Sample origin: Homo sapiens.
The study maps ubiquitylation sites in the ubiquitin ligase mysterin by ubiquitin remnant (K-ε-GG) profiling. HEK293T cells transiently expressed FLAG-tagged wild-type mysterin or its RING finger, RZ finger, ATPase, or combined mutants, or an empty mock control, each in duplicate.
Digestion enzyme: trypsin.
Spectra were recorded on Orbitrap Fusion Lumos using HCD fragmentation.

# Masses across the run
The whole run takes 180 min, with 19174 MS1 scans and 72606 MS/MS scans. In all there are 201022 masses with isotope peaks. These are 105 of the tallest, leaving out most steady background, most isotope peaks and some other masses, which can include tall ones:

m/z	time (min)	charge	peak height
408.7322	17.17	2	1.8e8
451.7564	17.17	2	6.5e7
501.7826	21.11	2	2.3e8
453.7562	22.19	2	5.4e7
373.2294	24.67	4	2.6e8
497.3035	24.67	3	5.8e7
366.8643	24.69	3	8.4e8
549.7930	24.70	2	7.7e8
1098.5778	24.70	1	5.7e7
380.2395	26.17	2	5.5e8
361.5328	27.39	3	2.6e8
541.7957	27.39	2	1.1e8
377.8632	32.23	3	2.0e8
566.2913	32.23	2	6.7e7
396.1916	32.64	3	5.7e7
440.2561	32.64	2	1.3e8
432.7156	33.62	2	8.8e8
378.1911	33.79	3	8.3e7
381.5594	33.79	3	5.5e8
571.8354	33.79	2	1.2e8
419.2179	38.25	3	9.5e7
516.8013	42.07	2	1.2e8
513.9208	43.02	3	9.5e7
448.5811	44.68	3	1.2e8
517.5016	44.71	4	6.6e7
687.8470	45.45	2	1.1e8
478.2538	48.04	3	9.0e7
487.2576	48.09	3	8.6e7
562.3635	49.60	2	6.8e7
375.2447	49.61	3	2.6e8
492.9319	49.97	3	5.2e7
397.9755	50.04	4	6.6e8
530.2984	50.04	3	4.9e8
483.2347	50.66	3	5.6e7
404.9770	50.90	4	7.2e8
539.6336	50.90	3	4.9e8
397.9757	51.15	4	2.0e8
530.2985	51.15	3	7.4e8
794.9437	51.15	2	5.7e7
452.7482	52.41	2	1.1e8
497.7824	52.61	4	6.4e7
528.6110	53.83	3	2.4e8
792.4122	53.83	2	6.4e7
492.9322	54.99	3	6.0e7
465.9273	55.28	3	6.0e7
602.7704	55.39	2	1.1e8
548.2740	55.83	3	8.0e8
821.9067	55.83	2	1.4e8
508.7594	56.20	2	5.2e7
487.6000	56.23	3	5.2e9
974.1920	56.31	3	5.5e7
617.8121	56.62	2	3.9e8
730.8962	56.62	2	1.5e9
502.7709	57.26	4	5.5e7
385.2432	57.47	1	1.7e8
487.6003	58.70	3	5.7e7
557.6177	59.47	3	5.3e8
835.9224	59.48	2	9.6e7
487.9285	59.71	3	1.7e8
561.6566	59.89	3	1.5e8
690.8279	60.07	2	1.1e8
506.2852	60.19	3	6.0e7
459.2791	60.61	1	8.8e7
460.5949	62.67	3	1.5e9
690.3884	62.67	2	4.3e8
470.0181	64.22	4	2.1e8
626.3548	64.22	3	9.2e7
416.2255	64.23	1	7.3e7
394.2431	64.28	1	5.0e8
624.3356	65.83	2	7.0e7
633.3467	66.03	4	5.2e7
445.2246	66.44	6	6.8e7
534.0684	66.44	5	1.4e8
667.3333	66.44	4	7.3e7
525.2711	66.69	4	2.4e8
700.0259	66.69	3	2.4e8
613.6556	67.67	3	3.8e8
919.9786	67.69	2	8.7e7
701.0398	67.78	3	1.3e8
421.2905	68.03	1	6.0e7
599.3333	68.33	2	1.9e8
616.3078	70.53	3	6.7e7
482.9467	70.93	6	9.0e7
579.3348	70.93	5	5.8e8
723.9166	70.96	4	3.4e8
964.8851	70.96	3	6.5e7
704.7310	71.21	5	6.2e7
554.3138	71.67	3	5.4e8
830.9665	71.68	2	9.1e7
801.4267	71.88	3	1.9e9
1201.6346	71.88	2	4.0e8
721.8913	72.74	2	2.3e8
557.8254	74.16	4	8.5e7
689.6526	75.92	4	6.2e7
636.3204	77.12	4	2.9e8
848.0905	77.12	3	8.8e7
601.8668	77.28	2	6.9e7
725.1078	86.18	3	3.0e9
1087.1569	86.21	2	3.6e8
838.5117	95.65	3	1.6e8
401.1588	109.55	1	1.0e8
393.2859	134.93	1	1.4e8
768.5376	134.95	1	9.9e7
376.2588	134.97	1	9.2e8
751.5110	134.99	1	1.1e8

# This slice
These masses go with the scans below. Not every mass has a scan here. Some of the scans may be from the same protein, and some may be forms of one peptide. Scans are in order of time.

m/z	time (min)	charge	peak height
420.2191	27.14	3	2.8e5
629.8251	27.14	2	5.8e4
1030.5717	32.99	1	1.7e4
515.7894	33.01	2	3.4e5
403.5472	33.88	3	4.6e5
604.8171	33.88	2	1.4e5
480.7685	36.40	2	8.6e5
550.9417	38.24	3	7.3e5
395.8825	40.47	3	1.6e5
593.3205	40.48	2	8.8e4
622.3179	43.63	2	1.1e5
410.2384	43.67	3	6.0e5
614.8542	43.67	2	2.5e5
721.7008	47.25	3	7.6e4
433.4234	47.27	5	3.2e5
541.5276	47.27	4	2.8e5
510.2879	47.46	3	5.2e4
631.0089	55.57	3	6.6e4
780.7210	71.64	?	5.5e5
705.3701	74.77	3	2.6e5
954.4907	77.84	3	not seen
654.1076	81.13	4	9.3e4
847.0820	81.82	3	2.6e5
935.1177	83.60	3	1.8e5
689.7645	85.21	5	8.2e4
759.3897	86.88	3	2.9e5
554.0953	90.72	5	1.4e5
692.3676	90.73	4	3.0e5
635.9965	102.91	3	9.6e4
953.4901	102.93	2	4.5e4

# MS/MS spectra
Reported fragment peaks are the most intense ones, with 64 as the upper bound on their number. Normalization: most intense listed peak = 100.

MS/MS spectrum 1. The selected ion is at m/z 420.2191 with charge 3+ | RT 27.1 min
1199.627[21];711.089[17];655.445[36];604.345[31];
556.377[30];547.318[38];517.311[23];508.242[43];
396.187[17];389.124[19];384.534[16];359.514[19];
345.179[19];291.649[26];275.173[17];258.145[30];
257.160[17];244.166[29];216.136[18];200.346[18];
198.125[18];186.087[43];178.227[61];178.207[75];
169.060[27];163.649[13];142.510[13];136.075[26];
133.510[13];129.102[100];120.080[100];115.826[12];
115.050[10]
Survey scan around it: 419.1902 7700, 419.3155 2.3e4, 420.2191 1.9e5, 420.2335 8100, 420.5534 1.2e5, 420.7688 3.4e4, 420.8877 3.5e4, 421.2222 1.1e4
Peaks accounted for: 275.173: y2 +QK, 517.311: y3 +K(gg), 604.345: y4 +S, 216.136: b2 +SK, 345.179: b3 +E, 508.242: b4 +Y, 129.102: y1-H2O, 257.160: y2-H2O, 258.145: y2-NH3, 198.125: b2-H2O, 120.080: imm(F), 136.075: imm(Y)
Peptide candidates:
- SKEYFSK(gg)QK - 99%
From: Peroxiredoxin-1 (PRDX1, Q06830)

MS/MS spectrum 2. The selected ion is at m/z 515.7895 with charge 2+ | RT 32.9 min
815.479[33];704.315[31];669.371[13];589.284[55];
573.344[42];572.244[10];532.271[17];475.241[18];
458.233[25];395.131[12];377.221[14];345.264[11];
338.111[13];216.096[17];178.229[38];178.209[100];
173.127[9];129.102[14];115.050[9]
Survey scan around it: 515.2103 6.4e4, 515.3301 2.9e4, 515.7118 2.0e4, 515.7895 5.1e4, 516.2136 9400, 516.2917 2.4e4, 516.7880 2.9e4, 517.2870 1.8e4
Peaks accounted for: 377.221: y3 +MVK, 573.344: y5 +PV, 815.479: y6 +K(gg), 216.096: b2 +SQ, 458.233: b3 +K(gg), 129.102: y1-H2O
Peptide candidates:
- SQK(gg)PVMVK - 90%
From: Large ribosomal subunit protein eL28 (RPL28, P46779)

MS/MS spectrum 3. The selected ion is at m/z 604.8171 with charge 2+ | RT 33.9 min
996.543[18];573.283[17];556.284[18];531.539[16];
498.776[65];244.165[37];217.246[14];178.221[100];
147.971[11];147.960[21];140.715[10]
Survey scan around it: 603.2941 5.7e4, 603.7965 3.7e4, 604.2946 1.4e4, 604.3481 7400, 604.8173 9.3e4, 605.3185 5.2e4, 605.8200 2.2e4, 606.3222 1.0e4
Peaks accounted for: 244.165: y2 +PK, 996.543: y9, 498.776: y9^2, 556.284: y10^2 +D
Peptide candidates:
- PDPSK(gg)SAPAPK - 90%
From: Histone H2B type 3-B (H2BC26, Q8N257)

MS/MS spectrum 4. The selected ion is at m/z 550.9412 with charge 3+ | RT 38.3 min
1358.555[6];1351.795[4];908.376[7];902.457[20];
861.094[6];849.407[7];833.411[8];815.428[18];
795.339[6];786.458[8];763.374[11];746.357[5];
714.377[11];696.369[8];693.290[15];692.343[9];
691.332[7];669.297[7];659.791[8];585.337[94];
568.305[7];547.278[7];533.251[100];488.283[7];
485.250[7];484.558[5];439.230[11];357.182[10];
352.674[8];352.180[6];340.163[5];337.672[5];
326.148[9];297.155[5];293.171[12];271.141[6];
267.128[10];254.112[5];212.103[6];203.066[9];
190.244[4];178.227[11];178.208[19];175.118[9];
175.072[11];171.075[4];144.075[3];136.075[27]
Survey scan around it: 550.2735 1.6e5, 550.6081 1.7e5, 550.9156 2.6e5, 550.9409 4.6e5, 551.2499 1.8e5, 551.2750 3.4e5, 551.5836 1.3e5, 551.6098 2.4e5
Peaks accounted for: 488.283: y4, 585.337: y5 +P, 293.171: y5^2, 714.377: y6 +E, 815.428: y7 +T, 902.457: y8 +S, 485.250: b3 +NK(gg)Q, 568.305: y5-NH3, 696.369: y6-H2O, 340.163: b2-NH3, 326.148: int(PNN), 439.230: int(PNNL), 136.075: imm(Y)
Peptide candidates:
- NK(gg)QTYSTEPNNLK - 99%
From: Large ribosomal subunit protein eL28 (RPL28, P46779)

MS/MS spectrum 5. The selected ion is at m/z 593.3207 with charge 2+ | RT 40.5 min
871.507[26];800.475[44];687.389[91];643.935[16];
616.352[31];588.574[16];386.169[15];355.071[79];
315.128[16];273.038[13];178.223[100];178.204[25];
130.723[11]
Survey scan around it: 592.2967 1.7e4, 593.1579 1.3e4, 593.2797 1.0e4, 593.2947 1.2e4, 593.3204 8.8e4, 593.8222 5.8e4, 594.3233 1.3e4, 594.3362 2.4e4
Peaks accounted for: 616.352: y4, 687.389: y5 +A, 800.475: y6 +I, 871.507: y7 +A, 315.128: b4, 386.169: b5 +A
Peptide candidates:
- GAADAIAQAK(gg)R - 90%
From: Dihydropyrimidinase-related protein 4 (DPYSL4, O14531)

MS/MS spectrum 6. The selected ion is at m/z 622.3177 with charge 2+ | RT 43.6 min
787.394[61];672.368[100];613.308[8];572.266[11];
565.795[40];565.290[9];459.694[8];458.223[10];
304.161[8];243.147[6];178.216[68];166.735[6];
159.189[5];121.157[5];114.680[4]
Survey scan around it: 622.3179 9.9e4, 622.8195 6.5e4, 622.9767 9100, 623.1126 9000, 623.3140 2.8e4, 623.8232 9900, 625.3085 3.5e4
Peaks accounted for: 304.161: y2 +ER, 672.368: y6, 787.394: y7 +D, 565.795: y9^2 +TK(gg), 572.266: b4, 613.308: prec-H2O^2
Peptide candidates:
- (ac)-ATK(gg)DPTAVER - 90%
From: RUN and FYVE domain-containing protein 2 (RUFY2, Q8WXA3)

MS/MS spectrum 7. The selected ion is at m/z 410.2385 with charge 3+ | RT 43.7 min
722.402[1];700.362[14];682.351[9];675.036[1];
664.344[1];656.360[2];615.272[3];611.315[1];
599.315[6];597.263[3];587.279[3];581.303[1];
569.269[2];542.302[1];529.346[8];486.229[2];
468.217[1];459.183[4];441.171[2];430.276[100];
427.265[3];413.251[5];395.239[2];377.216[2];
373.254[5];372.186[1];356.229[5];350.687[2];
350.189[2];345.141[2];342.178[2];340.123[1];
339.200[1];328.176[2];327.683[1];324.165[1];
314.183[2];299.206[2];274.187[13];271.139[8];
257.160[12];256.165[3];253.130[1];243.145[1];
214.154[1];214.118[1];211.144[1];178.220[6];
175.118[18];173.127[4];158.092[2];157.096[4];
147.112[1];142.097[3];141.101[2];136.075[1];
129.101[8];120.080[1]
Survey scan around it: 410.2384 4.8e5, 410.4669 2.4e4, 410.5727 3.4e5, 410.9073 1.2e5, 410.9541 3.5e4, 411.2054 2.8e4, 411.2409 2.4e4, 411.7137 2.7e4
Peaks accounted for: 175.118: y1 +R, 274.187: y2 +V, 373.254: y3 +V, 430.276: y4 +G, 529.346: y5 +V, 356.229: b2 +LK(gg), 427.265: b3 +A, 599.315: b5 +GD, 700.362: b6 +T, 350.687: b6^2, 158.092: y1-NH3, 257.160: y2-NH3, 413.251: y4-NH3, 339.200: b2-NH3, 581.303: b5-H2O, 682.351: b6-H2O, 129.101: int(VG-CO), 157.096: int(VG), 256.165: int(VGV), 314.183: int(K(gg)A), 345.141: int(AGDT), 486.229: int(K(gg)AGD)
Peptide candidates:
- LK(gg)AGDTVGVVR - 99%
From: Neuralized-like protein 4 (NEURL4, Q96JN8)

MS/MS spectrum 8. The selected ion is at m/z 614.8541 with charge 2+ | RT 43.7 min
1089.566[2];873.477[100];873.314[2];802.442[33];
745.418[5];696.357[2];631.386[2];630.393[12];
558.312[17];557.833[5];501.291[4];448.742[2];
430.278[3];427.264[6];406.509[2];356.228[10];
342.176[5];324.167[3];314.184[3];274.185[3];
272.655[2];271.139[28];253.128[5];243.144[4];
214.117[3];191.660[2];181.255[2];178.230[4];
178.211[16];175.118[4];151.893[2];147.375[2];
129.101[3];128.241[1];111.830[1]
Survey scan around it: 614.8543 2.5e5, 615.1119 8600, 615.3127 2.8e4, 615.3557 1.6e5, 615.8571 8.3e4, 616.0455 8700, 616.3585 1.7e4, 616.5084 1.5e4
The same neutral mass as scan 7, at another charge and at about the same time. The peaks in common include that scan's b2, b3, y1, y2 and y4.
Peaks accounted for: 175.118: y1 +R, 274.185: y2 +V, 430.278: y4 +GV, 630.393: y6 +TV, 745.418: y7 +D, 802.442: y8 +G, 873.477: y9 +A, 558.312: y10^2 +K(gg), 356.228: b2 +LK(gg), 427.264: b3 +A, 342.176: b6-NH3^2, 314.184: int(K(gg)A)
Peptide candidates:
- LK(gg)AGDTVGVVR - 99%
From: Neuralized-like protein 4 (NEURL4, Q96JN8)

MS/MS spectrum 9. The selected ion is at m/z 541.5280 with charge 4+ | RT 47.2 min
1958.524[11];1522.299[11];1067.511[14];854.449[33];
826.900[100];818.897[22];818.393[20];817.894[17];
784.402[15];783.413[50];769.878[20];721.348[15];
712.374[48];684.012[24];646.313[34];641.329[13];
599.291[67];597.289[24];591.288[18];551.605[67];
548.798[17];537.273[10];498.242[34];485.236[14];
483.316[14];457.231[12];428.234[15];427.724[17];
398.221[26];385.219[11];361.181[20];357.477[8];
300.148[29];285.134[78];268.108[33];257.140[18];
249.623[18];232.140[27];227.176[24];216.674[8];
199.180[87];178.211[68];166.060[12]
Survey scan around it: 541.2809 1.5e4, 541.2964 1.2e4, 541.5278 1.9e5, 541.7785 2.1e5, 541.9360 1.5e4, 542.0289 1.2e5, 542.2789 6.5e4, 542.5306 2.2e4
Peaks accounted for: 232.140: y2 +GR, 361.181: y3 +E, 498.242: y4 +H, 249.623: y4^2, 599.291: y5 +T, 300.148: y5^2, 712.374: y6 +I, 783.413: y7 +A, 854.449: y8 +A, 427.724: y8^2, 548.798: y9^2 +K(gg), 641.329: y11^2 +GQ, 721.348: y12^2 +C(cam), 826.900: y14^2 +PN, 551.605: y14^3, 597.289: y15^3 +H, 646.313: y16^3 +F, 684.012: y17^3 +L, 227.176: b2 +LL, 1067.511: b9, 817.894: y14-H2O^2, 818.393: y14-NH3^2, 199.180: a2, 537.273: prec-NH3^4, 257.140: int(FH-CO), 285.134: int(FH), 385.219: int(K(gg)AA), 398.221: int(LFH), 818.897: y14-NH3^2+i
Peptide candidates:
- LLFHPNC(cam)GQK(gg)AAITHEGR - 99%
From: Neuralized-like protein 4 (NEURL4, Q96JN8)

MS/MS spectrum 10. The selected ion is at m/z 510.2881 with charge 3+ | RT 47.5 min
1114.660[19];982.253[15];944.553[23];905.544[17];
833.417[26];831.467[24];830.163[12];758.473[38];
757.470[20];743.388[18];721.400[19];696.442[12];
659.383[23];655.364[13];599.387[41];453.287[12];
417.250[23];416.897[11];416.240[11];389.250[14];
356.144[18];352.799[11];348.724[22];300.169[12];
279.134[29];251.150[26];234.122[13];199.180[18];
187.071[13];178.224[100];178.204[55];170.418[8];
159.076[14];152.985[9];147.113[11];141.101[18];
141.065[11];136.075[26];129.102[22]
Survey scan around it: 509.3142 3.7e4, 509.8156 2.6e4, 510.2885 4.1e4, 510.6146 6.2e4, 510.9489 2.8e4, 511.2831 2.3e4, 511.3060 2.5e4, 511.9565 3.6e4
Peaks accounted for: 147.113: y1 +K, 389.250: y2 +K(gg), 599.387: y4 +PL, 696.442: y5 +P, 348.724: y5^2, 251.150: b2 +LH, 833.417: b8, 129.102: y1-H2O
Peptide candidates:
- LHPEELGGPPLK(gg)K - 90%
From: NGFI-A-binding protein 2 (NAB2, Q15742)

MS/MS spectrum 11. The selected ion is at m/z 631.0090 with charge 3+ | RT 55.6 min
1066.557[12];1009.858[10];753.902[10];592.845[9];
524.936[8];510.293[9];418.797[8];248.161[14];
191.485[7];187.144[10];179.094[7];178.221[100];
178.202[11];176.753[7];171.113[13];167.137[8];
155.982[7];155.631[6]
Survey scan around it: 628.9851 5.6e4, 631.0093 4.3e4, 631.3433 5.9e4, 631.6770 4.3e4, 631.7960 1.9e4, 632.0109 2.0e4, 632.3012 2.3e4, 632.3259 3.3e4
Peaks accounted for: 248.161: y2 +TK, 510.293: y4 +YV, 753.902: y12^2, 171.113: b2 +AV
Peptide candidates:
- AVTIAK(gg)QANC(cam)PLYVTK - 90%
From: Dihydropyrimidinase-related protein 4 (DPYSL4, O14531)

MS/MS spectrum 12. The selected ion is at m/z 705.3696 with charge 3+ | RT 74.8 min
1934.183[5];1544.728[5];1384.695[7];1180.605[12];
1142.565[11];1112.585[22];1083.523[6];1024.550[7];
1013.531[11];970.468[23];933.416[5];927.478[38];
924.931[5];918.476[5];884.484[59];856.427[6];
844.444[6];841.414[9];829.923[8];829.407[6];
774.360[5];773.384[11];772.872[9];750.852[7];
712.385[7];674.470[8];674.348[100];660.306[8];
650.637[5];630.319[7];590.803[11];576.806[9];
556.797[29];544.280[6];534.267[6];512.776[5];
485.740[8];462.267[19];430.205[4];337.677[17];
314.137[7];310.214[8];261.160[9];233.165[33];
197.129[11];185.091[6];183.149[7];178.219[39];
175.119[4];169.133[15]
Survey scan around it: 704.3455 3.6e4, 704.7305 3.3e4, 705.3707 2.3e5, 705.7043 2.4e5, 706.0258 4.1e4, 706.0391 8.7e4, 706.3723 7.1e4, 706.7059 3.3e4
Peaks accounted for: 175.119: y1 +R, 462.267: y4 +SSL, 674.348: y6 +PD, 337.677: y6^2, 884.484: y8 +PL, 1013.531: y9 +E, 1142.565: y10 +E, 1384.695: y11 +K(gg), 1544.728: y12 +C(cam), 772.872: y12^2, 829.407: y13^2 +I, 927.478: y15^2 +PV, 261.160: b2 +FL, 918.476: y15-H2O^2, 712.385: b6-H2O, 233.165: a2, 169.133: int(PV-CO), 197.129: int(PV), 310.214: int(LPV)
Peptide candidates:
- FLPVIC(cam)K(gg)EEPLPDSSLR - 99%
From: Nuclear factor of activated T-cells, cytoplasmic 4 (NFATC4, Q14934)

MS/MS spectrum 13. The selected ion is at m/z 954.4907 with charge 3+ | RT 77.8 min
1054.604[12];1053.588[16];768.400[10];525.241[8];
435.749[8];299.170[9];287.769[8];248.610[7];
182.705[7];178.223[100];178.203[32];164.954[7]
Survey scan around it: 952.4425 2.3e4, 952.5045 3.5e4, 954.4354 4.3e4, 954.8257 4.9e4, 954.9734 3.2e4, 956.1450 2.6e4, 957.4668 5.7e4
Peaks accounted for: 1053.588: y8, 299.170: b3 +NAL, 768.400: b7-NH3
Peptide candidates:
- NALKQETEVELYNEFPEPIK(gg)LDK - 45%
- NALKQETEVELYNEFPEPIKLDK(gg) - 10%
The site of the modification is ambiguous.
From: Ras-related protein Rab-7a (RAB7A, P51149), if the peptide is right

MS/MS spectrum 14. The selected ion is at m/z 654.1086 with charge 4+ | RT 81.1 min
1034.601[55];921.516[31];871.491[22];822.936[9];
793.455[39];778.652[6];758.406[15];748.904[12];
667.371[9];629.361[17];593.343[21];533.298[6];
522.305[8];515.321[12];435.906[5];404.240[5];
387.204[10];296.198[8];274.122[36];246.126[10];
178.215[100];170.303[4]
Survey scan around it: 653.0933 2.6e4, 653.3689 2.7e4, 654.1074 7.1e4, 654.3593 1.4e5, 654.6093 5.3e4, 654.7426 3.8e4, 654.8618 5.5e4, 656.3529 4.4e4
Peaks accounted for: 515.321: y5, 629.361: y6 +N, 758.406: y7 +E, 871.491: y8 +L, 667.371: b11^2, 748.904: b12^2 +Y
Peptide candidates:
- K(gg)LYGKSPLFGQYFVLENPGTIK - 45%
- KLYGK(gg)SPLFGQYFVLENPGTIK - 45%
The site of the modification is ambiguous.
From: Mitochondrial amidoxime-reducing component 1 (MTARC1, Q5VT66)

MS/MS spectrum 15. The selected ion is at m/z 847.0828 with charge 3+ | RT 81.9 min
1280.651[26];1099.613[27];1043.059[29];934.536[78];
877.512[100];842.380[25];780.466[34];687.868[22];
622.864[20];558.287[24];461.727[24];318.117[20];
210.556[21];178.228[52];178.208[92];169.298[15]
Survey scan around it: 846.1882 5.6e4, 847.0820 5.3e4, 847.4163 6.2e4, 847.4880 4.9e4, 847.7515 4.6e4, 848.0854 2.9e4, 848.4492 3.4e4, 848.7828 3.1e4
Peaks accounted for: 780.466: y8, 877.512: y9 +P, 934.536: y10 +G, 1280.651: y12 +C(cam)W, 318.117: b3 +ADM, 558.287: int(K(gg)ESV)
Peptide candidates:
- ADMVDGIK(gg)ESVC(cam)WGPPPAASPLK - 60%
From: Neuralized-like protein 4 (NEURL4, Q96JN8), if the peptide is right

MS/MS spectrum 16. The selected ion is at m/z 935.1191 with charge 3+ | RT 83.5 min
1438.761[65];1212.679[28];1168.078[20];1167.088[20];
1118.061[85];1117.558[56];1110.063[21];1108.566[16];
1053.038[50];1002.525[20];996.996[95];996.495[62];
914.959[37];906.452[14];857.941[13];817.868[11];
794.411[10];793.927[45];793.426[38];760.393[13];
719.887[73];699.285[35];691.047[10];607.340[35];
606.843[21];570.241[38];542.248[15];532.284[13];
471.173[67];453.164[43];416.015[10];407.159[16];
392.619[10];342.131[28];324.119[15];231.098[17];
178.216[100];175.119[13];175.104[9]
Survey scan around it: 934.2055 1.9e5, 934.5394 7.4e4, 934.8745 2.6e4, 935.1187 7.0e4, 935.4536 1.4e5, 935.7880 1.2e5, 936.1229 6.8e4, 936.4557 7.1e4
Peaks accounted for: 175.119: y1 +R, 532.284: y4 +KND, 760.393: y6 +LD, 1002.525: y7 +K(gg), 1212.679: y9 +PI, 606.843: y9^2, 1438.761: y11 +PE, 719.887: y11^2, 793.426: y12^2 +F, 857.941: y13^2 +E, 914.959: y14^2 +N, 996.495: y15^2 +Y, 1053.038: y16^2 +L, 1117.558: y17^2 +E, 1167.088: y18^2 +V, 342.131: b3 +(pyro)-QET, 471.173: b4 +E, 570.241: b5 +V, 699.285: b6 +E, 906.452: y14-NH3^2, 1108.566: y17-H2O^2, 324.119: b3-H2O, 453.164: b4-H2O, 542.248: a5, 231.098: int(ET), 407.159: int(YNE), 793.927: y12^2+i, 996.996: y15^2+i, 1118.061: y17^2+i
Peptide candidates:
- (pyro)-QETEVELYNEFPEPIK(gg)LDKNDR - 99%
From: Ras-related protein Rab-7a (RAB7A, P51149)

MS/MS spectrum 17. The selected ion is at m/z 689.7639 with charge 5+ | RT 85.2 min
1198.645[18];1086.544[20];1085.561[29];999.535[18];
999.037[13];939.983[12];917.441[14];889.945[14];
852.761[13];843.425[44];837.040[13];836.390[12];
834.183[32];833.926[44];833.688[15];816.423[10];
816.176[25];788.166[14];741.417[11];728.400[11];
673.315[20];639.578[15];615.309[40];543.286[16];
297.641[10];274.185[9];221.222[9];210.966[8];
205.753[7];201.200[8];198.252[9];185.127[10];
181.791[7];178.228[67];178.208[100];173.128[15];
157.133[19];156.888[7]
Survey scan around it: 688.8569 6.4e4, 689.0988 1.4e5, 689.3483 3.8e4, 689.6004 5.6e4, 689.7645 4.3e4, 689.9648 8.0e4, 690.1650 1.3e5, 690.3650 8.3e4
Peaks accounted for: 274.185: y2 +VR, 615.309: y5 +PDE, 728.400: y6 +L, 843.425: y7 +D, 1085.561: y8 +K(gg), 543.286: y8^2, 1198.645: y9 +I, 185.127: b2 +IA, 889.945: b17^2, 157.133: a2
Peptide candidates:
- IANC(cam)IVHSTDKGPNSALVQQLIK(gg)DLPDEVR - 90%
From: Serine/threonine-protein phosphatase 6 regulatory subunit 3 (PPP6R3, Q5H9R7)

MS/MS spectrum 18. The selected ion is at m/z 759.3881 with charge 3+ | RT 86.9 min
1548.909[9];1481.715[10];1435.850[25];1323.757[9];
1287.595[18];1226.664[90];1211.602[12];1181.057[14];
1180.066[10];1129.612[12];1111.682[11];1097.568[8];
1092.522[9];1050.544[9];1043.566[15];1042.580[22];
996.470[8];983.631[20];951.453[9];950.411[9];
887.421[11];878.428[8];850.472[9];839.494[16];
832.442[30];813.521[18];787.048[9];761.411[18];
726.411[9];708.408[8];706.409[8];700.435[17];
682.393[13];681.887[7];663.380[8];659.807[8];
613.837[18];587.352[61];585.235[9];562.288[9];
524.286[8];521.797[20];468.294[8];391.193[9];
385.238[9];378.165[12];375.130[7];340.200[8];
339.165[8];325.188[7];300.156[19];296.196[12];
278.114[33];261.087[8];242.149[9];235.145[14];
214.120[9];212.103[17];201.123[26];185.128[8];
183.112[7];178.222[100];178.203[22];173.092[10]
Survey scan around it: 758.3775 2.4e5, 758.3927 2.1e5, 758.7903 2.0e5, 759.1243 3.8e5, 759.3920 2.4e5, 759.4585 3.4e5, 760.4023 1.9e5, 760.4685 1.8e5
Peaks accounted for: 761.411: y5, 832.442: y6 +A, 1042.580: y8 +PL, 521.797: y8^2, 1129.612: y9 +S, 1226.664: y10 +P, 613.837: y10^2, 300.156: b3 +EVA, 339.165: b4-H2O, 585.235: b6-H2O, 201.123: a2
Peptide candidates:
- EVAGMDYLAVPSPLAWSK(gg)AR with an M+1 precursor - 90%
From: Nuclear factor of activated T-cells, cytoplasmic 4 (NFATC4, Q14934)

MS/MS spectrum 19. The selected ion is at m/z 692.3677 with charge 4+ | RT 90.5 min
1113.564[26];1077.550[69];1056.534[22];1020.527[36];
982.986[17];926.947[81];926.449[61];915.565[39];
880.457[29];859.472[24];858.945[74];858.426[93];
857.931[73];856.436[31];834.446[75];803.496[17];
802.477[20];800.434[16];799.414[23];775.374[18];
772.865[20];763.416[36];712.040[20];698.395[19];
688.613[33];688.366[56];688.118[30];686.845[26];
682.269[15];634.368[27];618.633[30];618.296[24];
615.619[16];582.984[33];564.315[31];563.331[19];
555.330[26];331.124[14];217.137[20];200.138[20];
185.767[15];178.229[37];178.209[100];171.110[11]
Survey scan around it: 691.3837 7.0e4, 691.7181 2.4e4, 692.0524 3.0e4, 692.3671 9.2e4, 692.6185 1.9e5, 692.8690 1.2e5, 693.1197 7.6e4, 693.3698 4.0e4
Peaks accounted for: 563.331: y5, 634.368: y6 +A, 763.416: y7 +E, 834.446: y8 +A, 1020.527: y9 +W, 1077.550: y10 +G, 686.845: y13^2 +TGH, 772.865: y15^2 +GD, 857.931: y17^2 +GL, 926.449: y18^2 +H, 982.986: y19^2 +L, 1056.534: y20^2 +F, 856.436: y25^3, 200.138: b2 +KA, 802.477: b8, 915.565: b9 +L, 555.330: b11^2 +HG, 582.984: b18^3, 688.118: prec-NH3^4, 331.124: int(GDTG), 688.366: prec-NH3^4+i, 688.613: prec-NH3^4+2i, 858.426: y17^2+i, 926.947: y18^2+i
Peptide candidates:
- KATAAVIFLHGLGDTGHGWAEAFAGIR - 99%
From: Acyl-protein thioesterase 1 (LYPLA1, O75608)

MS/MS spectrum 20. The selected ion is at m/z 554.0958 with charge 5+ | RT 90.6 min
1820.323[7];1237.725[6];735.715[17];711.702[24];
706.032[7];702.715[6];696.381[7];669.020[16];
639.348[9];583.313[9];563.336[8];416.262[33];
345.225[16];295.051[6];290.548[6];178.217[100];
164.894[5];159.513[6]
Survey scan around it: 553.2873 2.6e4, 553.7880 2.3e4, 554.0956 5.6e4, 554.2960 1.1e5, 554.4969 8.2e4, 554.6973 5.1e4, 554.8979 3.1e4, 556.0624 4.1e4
Peaks accounted for: 345.225: y3 +GIR, 416.262: y4 +A, 563.336: y5 +F, 711.702: b21^3
Peptide candidates:
- KATAAVIFLHGLGDTGHGWAEAFAGIR - 60%
From: Acyl-protein thioesterase 1 (LYPLA1, O75608), if the peptide is right

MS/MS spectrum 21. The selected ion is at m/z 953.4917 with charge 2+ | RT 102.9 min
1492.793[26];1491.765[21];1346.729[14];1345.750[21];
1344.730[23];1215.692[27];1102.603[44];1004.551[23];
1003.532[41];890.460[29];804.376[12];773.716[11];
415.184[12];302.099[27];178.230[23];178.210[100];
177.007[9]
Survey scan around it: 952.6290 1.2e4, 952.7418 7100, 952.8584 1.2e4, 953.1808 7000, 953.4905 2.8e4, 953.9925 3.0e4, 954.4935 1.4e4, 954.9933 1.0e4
Peaks accounted for: 890.460: y6, 1003.532: y7 +I, 1102.603: y8 +V, 1215.692: y9 +I, 1344.730: y10 +E, 302.099: b3 +DGE, 415.184: b4 +L, 804.376: b7 +FEI
Peptide candidates:
- DGELFEIVIQK(gg)MVDR - 99%
From: Neuralized-like protein 4 (NEURL4, Q96JN8)

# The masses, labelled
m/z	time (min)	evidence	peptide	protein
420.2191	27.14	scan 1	SKEYFSK(gg)QK	PRDX1
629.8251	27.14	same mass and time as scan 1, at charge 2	SKEYFSK(gg)QK	PRDX1
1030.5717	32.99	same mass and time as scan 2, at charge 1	SQK(gg)PVMVK	RPL28
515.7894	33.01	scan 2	SQK(gg)PVMVK	RPL28
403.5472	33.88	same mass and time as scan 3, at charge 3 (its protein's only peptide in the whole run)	PDPSK(gg)SAPAPK	H2BC26 (rests on one peptide)
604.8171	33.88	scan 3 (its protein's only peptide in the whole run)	PDPSK(gg)SAPAPK	H2BC26 (rests on one peptide)
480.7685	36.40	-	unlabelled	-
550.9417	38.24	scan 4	NK(gg)QTYSTEPNNLK	RPL28
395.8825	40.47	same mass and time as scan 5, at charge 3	GAADAIAQAK(gg)R	DPYSL4
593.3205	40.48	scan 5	GAADAIAQAK(gg)R	DPYSL4
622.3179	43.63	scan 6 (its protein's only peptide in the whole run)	(ac)-ATK(gg)DPTAVER	RUFY2 (rests on one peptide)
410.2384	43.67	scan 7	LK(gg)AGDTVGVVR	NEURL4
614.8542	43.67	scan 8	LK(gg)AGDTVGVVR	NEURL4
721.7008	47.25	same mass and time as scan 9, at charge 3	LLFHPNC(cam)GQK(gg)AAITHEGR	NEURL4
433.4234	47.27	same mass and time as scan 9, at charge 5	LLFHPNC(cam)GQK(gg)AAITHEGR	NEURL4
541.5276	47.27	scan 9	LLFHPNC(cam)GQK(gg)AAITHEGR	NEURL4
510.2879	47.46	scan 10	LHPEELGGPPLK(gg)K	NAB2
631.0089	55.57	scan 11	AVTIAK(gg)QANC(cam)PLYVTK	DPYSL4
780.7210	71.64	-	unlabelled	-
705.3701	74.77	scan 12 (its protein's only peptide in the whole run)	FLPVIC(cam)K(gg)EEPLPDSSLR	NFATC4 (rests on one peptide)
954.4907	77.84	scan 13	NALKQETEVELYNEFPEPIK(gg)LDK (only a guess)	RAB7A, if the peptide is right
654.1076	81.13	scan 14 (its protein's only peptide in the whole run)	K(gg)LYGKSPLFGQYFVLENPGTIK (site uncertain)	MTARC1 (rests on one peptide)
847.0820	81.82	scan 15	ADMVDGIK(gg)ESVC(cam)WGPPPAASPLK (uncertain)	NEURL4, if the peptide is right
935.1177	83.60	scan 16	(pyro)-QETEVELYNEFPEPIK(gg)LDKNDR	RAB7A
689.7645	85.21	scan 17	IANC(cam)IVHSTDKGPNSALVQQLIK(gg)DLPDEVR	PPP6R3
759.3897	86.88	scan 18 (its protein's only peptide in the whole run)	EVAGMDYLAVPSPLAWSK(gg)AR with an M+1 precursor	NFATC4 (rests on one peptide)
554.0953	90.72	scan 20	KATAAVIFLHGLGDTGHGWAEAFAGIR (uncertain)	LYPLA1, if the peptide is right
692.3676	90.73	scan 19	KATAAVIFLHGLGDTGHGWAEAFAGIR	LYPLA1
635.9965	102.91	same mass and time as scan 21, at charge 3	DGELFEIVIQK(gg)MVDR	NEURL4
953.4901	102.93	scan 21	DGELFEIVIQK(gg)MVDR	NEURL4

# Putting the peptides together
- Scans 2 and 4: 2 peptides of Large ribosomal subunit protein eL28 (RPL28, P46779). These scans cover residues 21-33 and 120-127 of its 137 residues.
- Scans 5 and 11: 2 peptides of Dihydropyrimidinase-related protein 4 (DPYSL4, O14531). These scans cover residues 239-254 and 259-269 of its 572 residues.
- Scans 7, 8, 9 and 21: 3 peptides of Neuralized-like protein 4 (NEURL4, Q96JN8). These scans cover residues 521-538, 632-642 and 758-772 of its 1562 residues. Scan 15 may belong here too.
- Scans 12 and 18: 2 peptides of Nuclear factor of activated T-cells, cytoplasmic 4 (NFATC4, Q14934). These scans cover residues 371-390 and 683-699 of its 902 residues.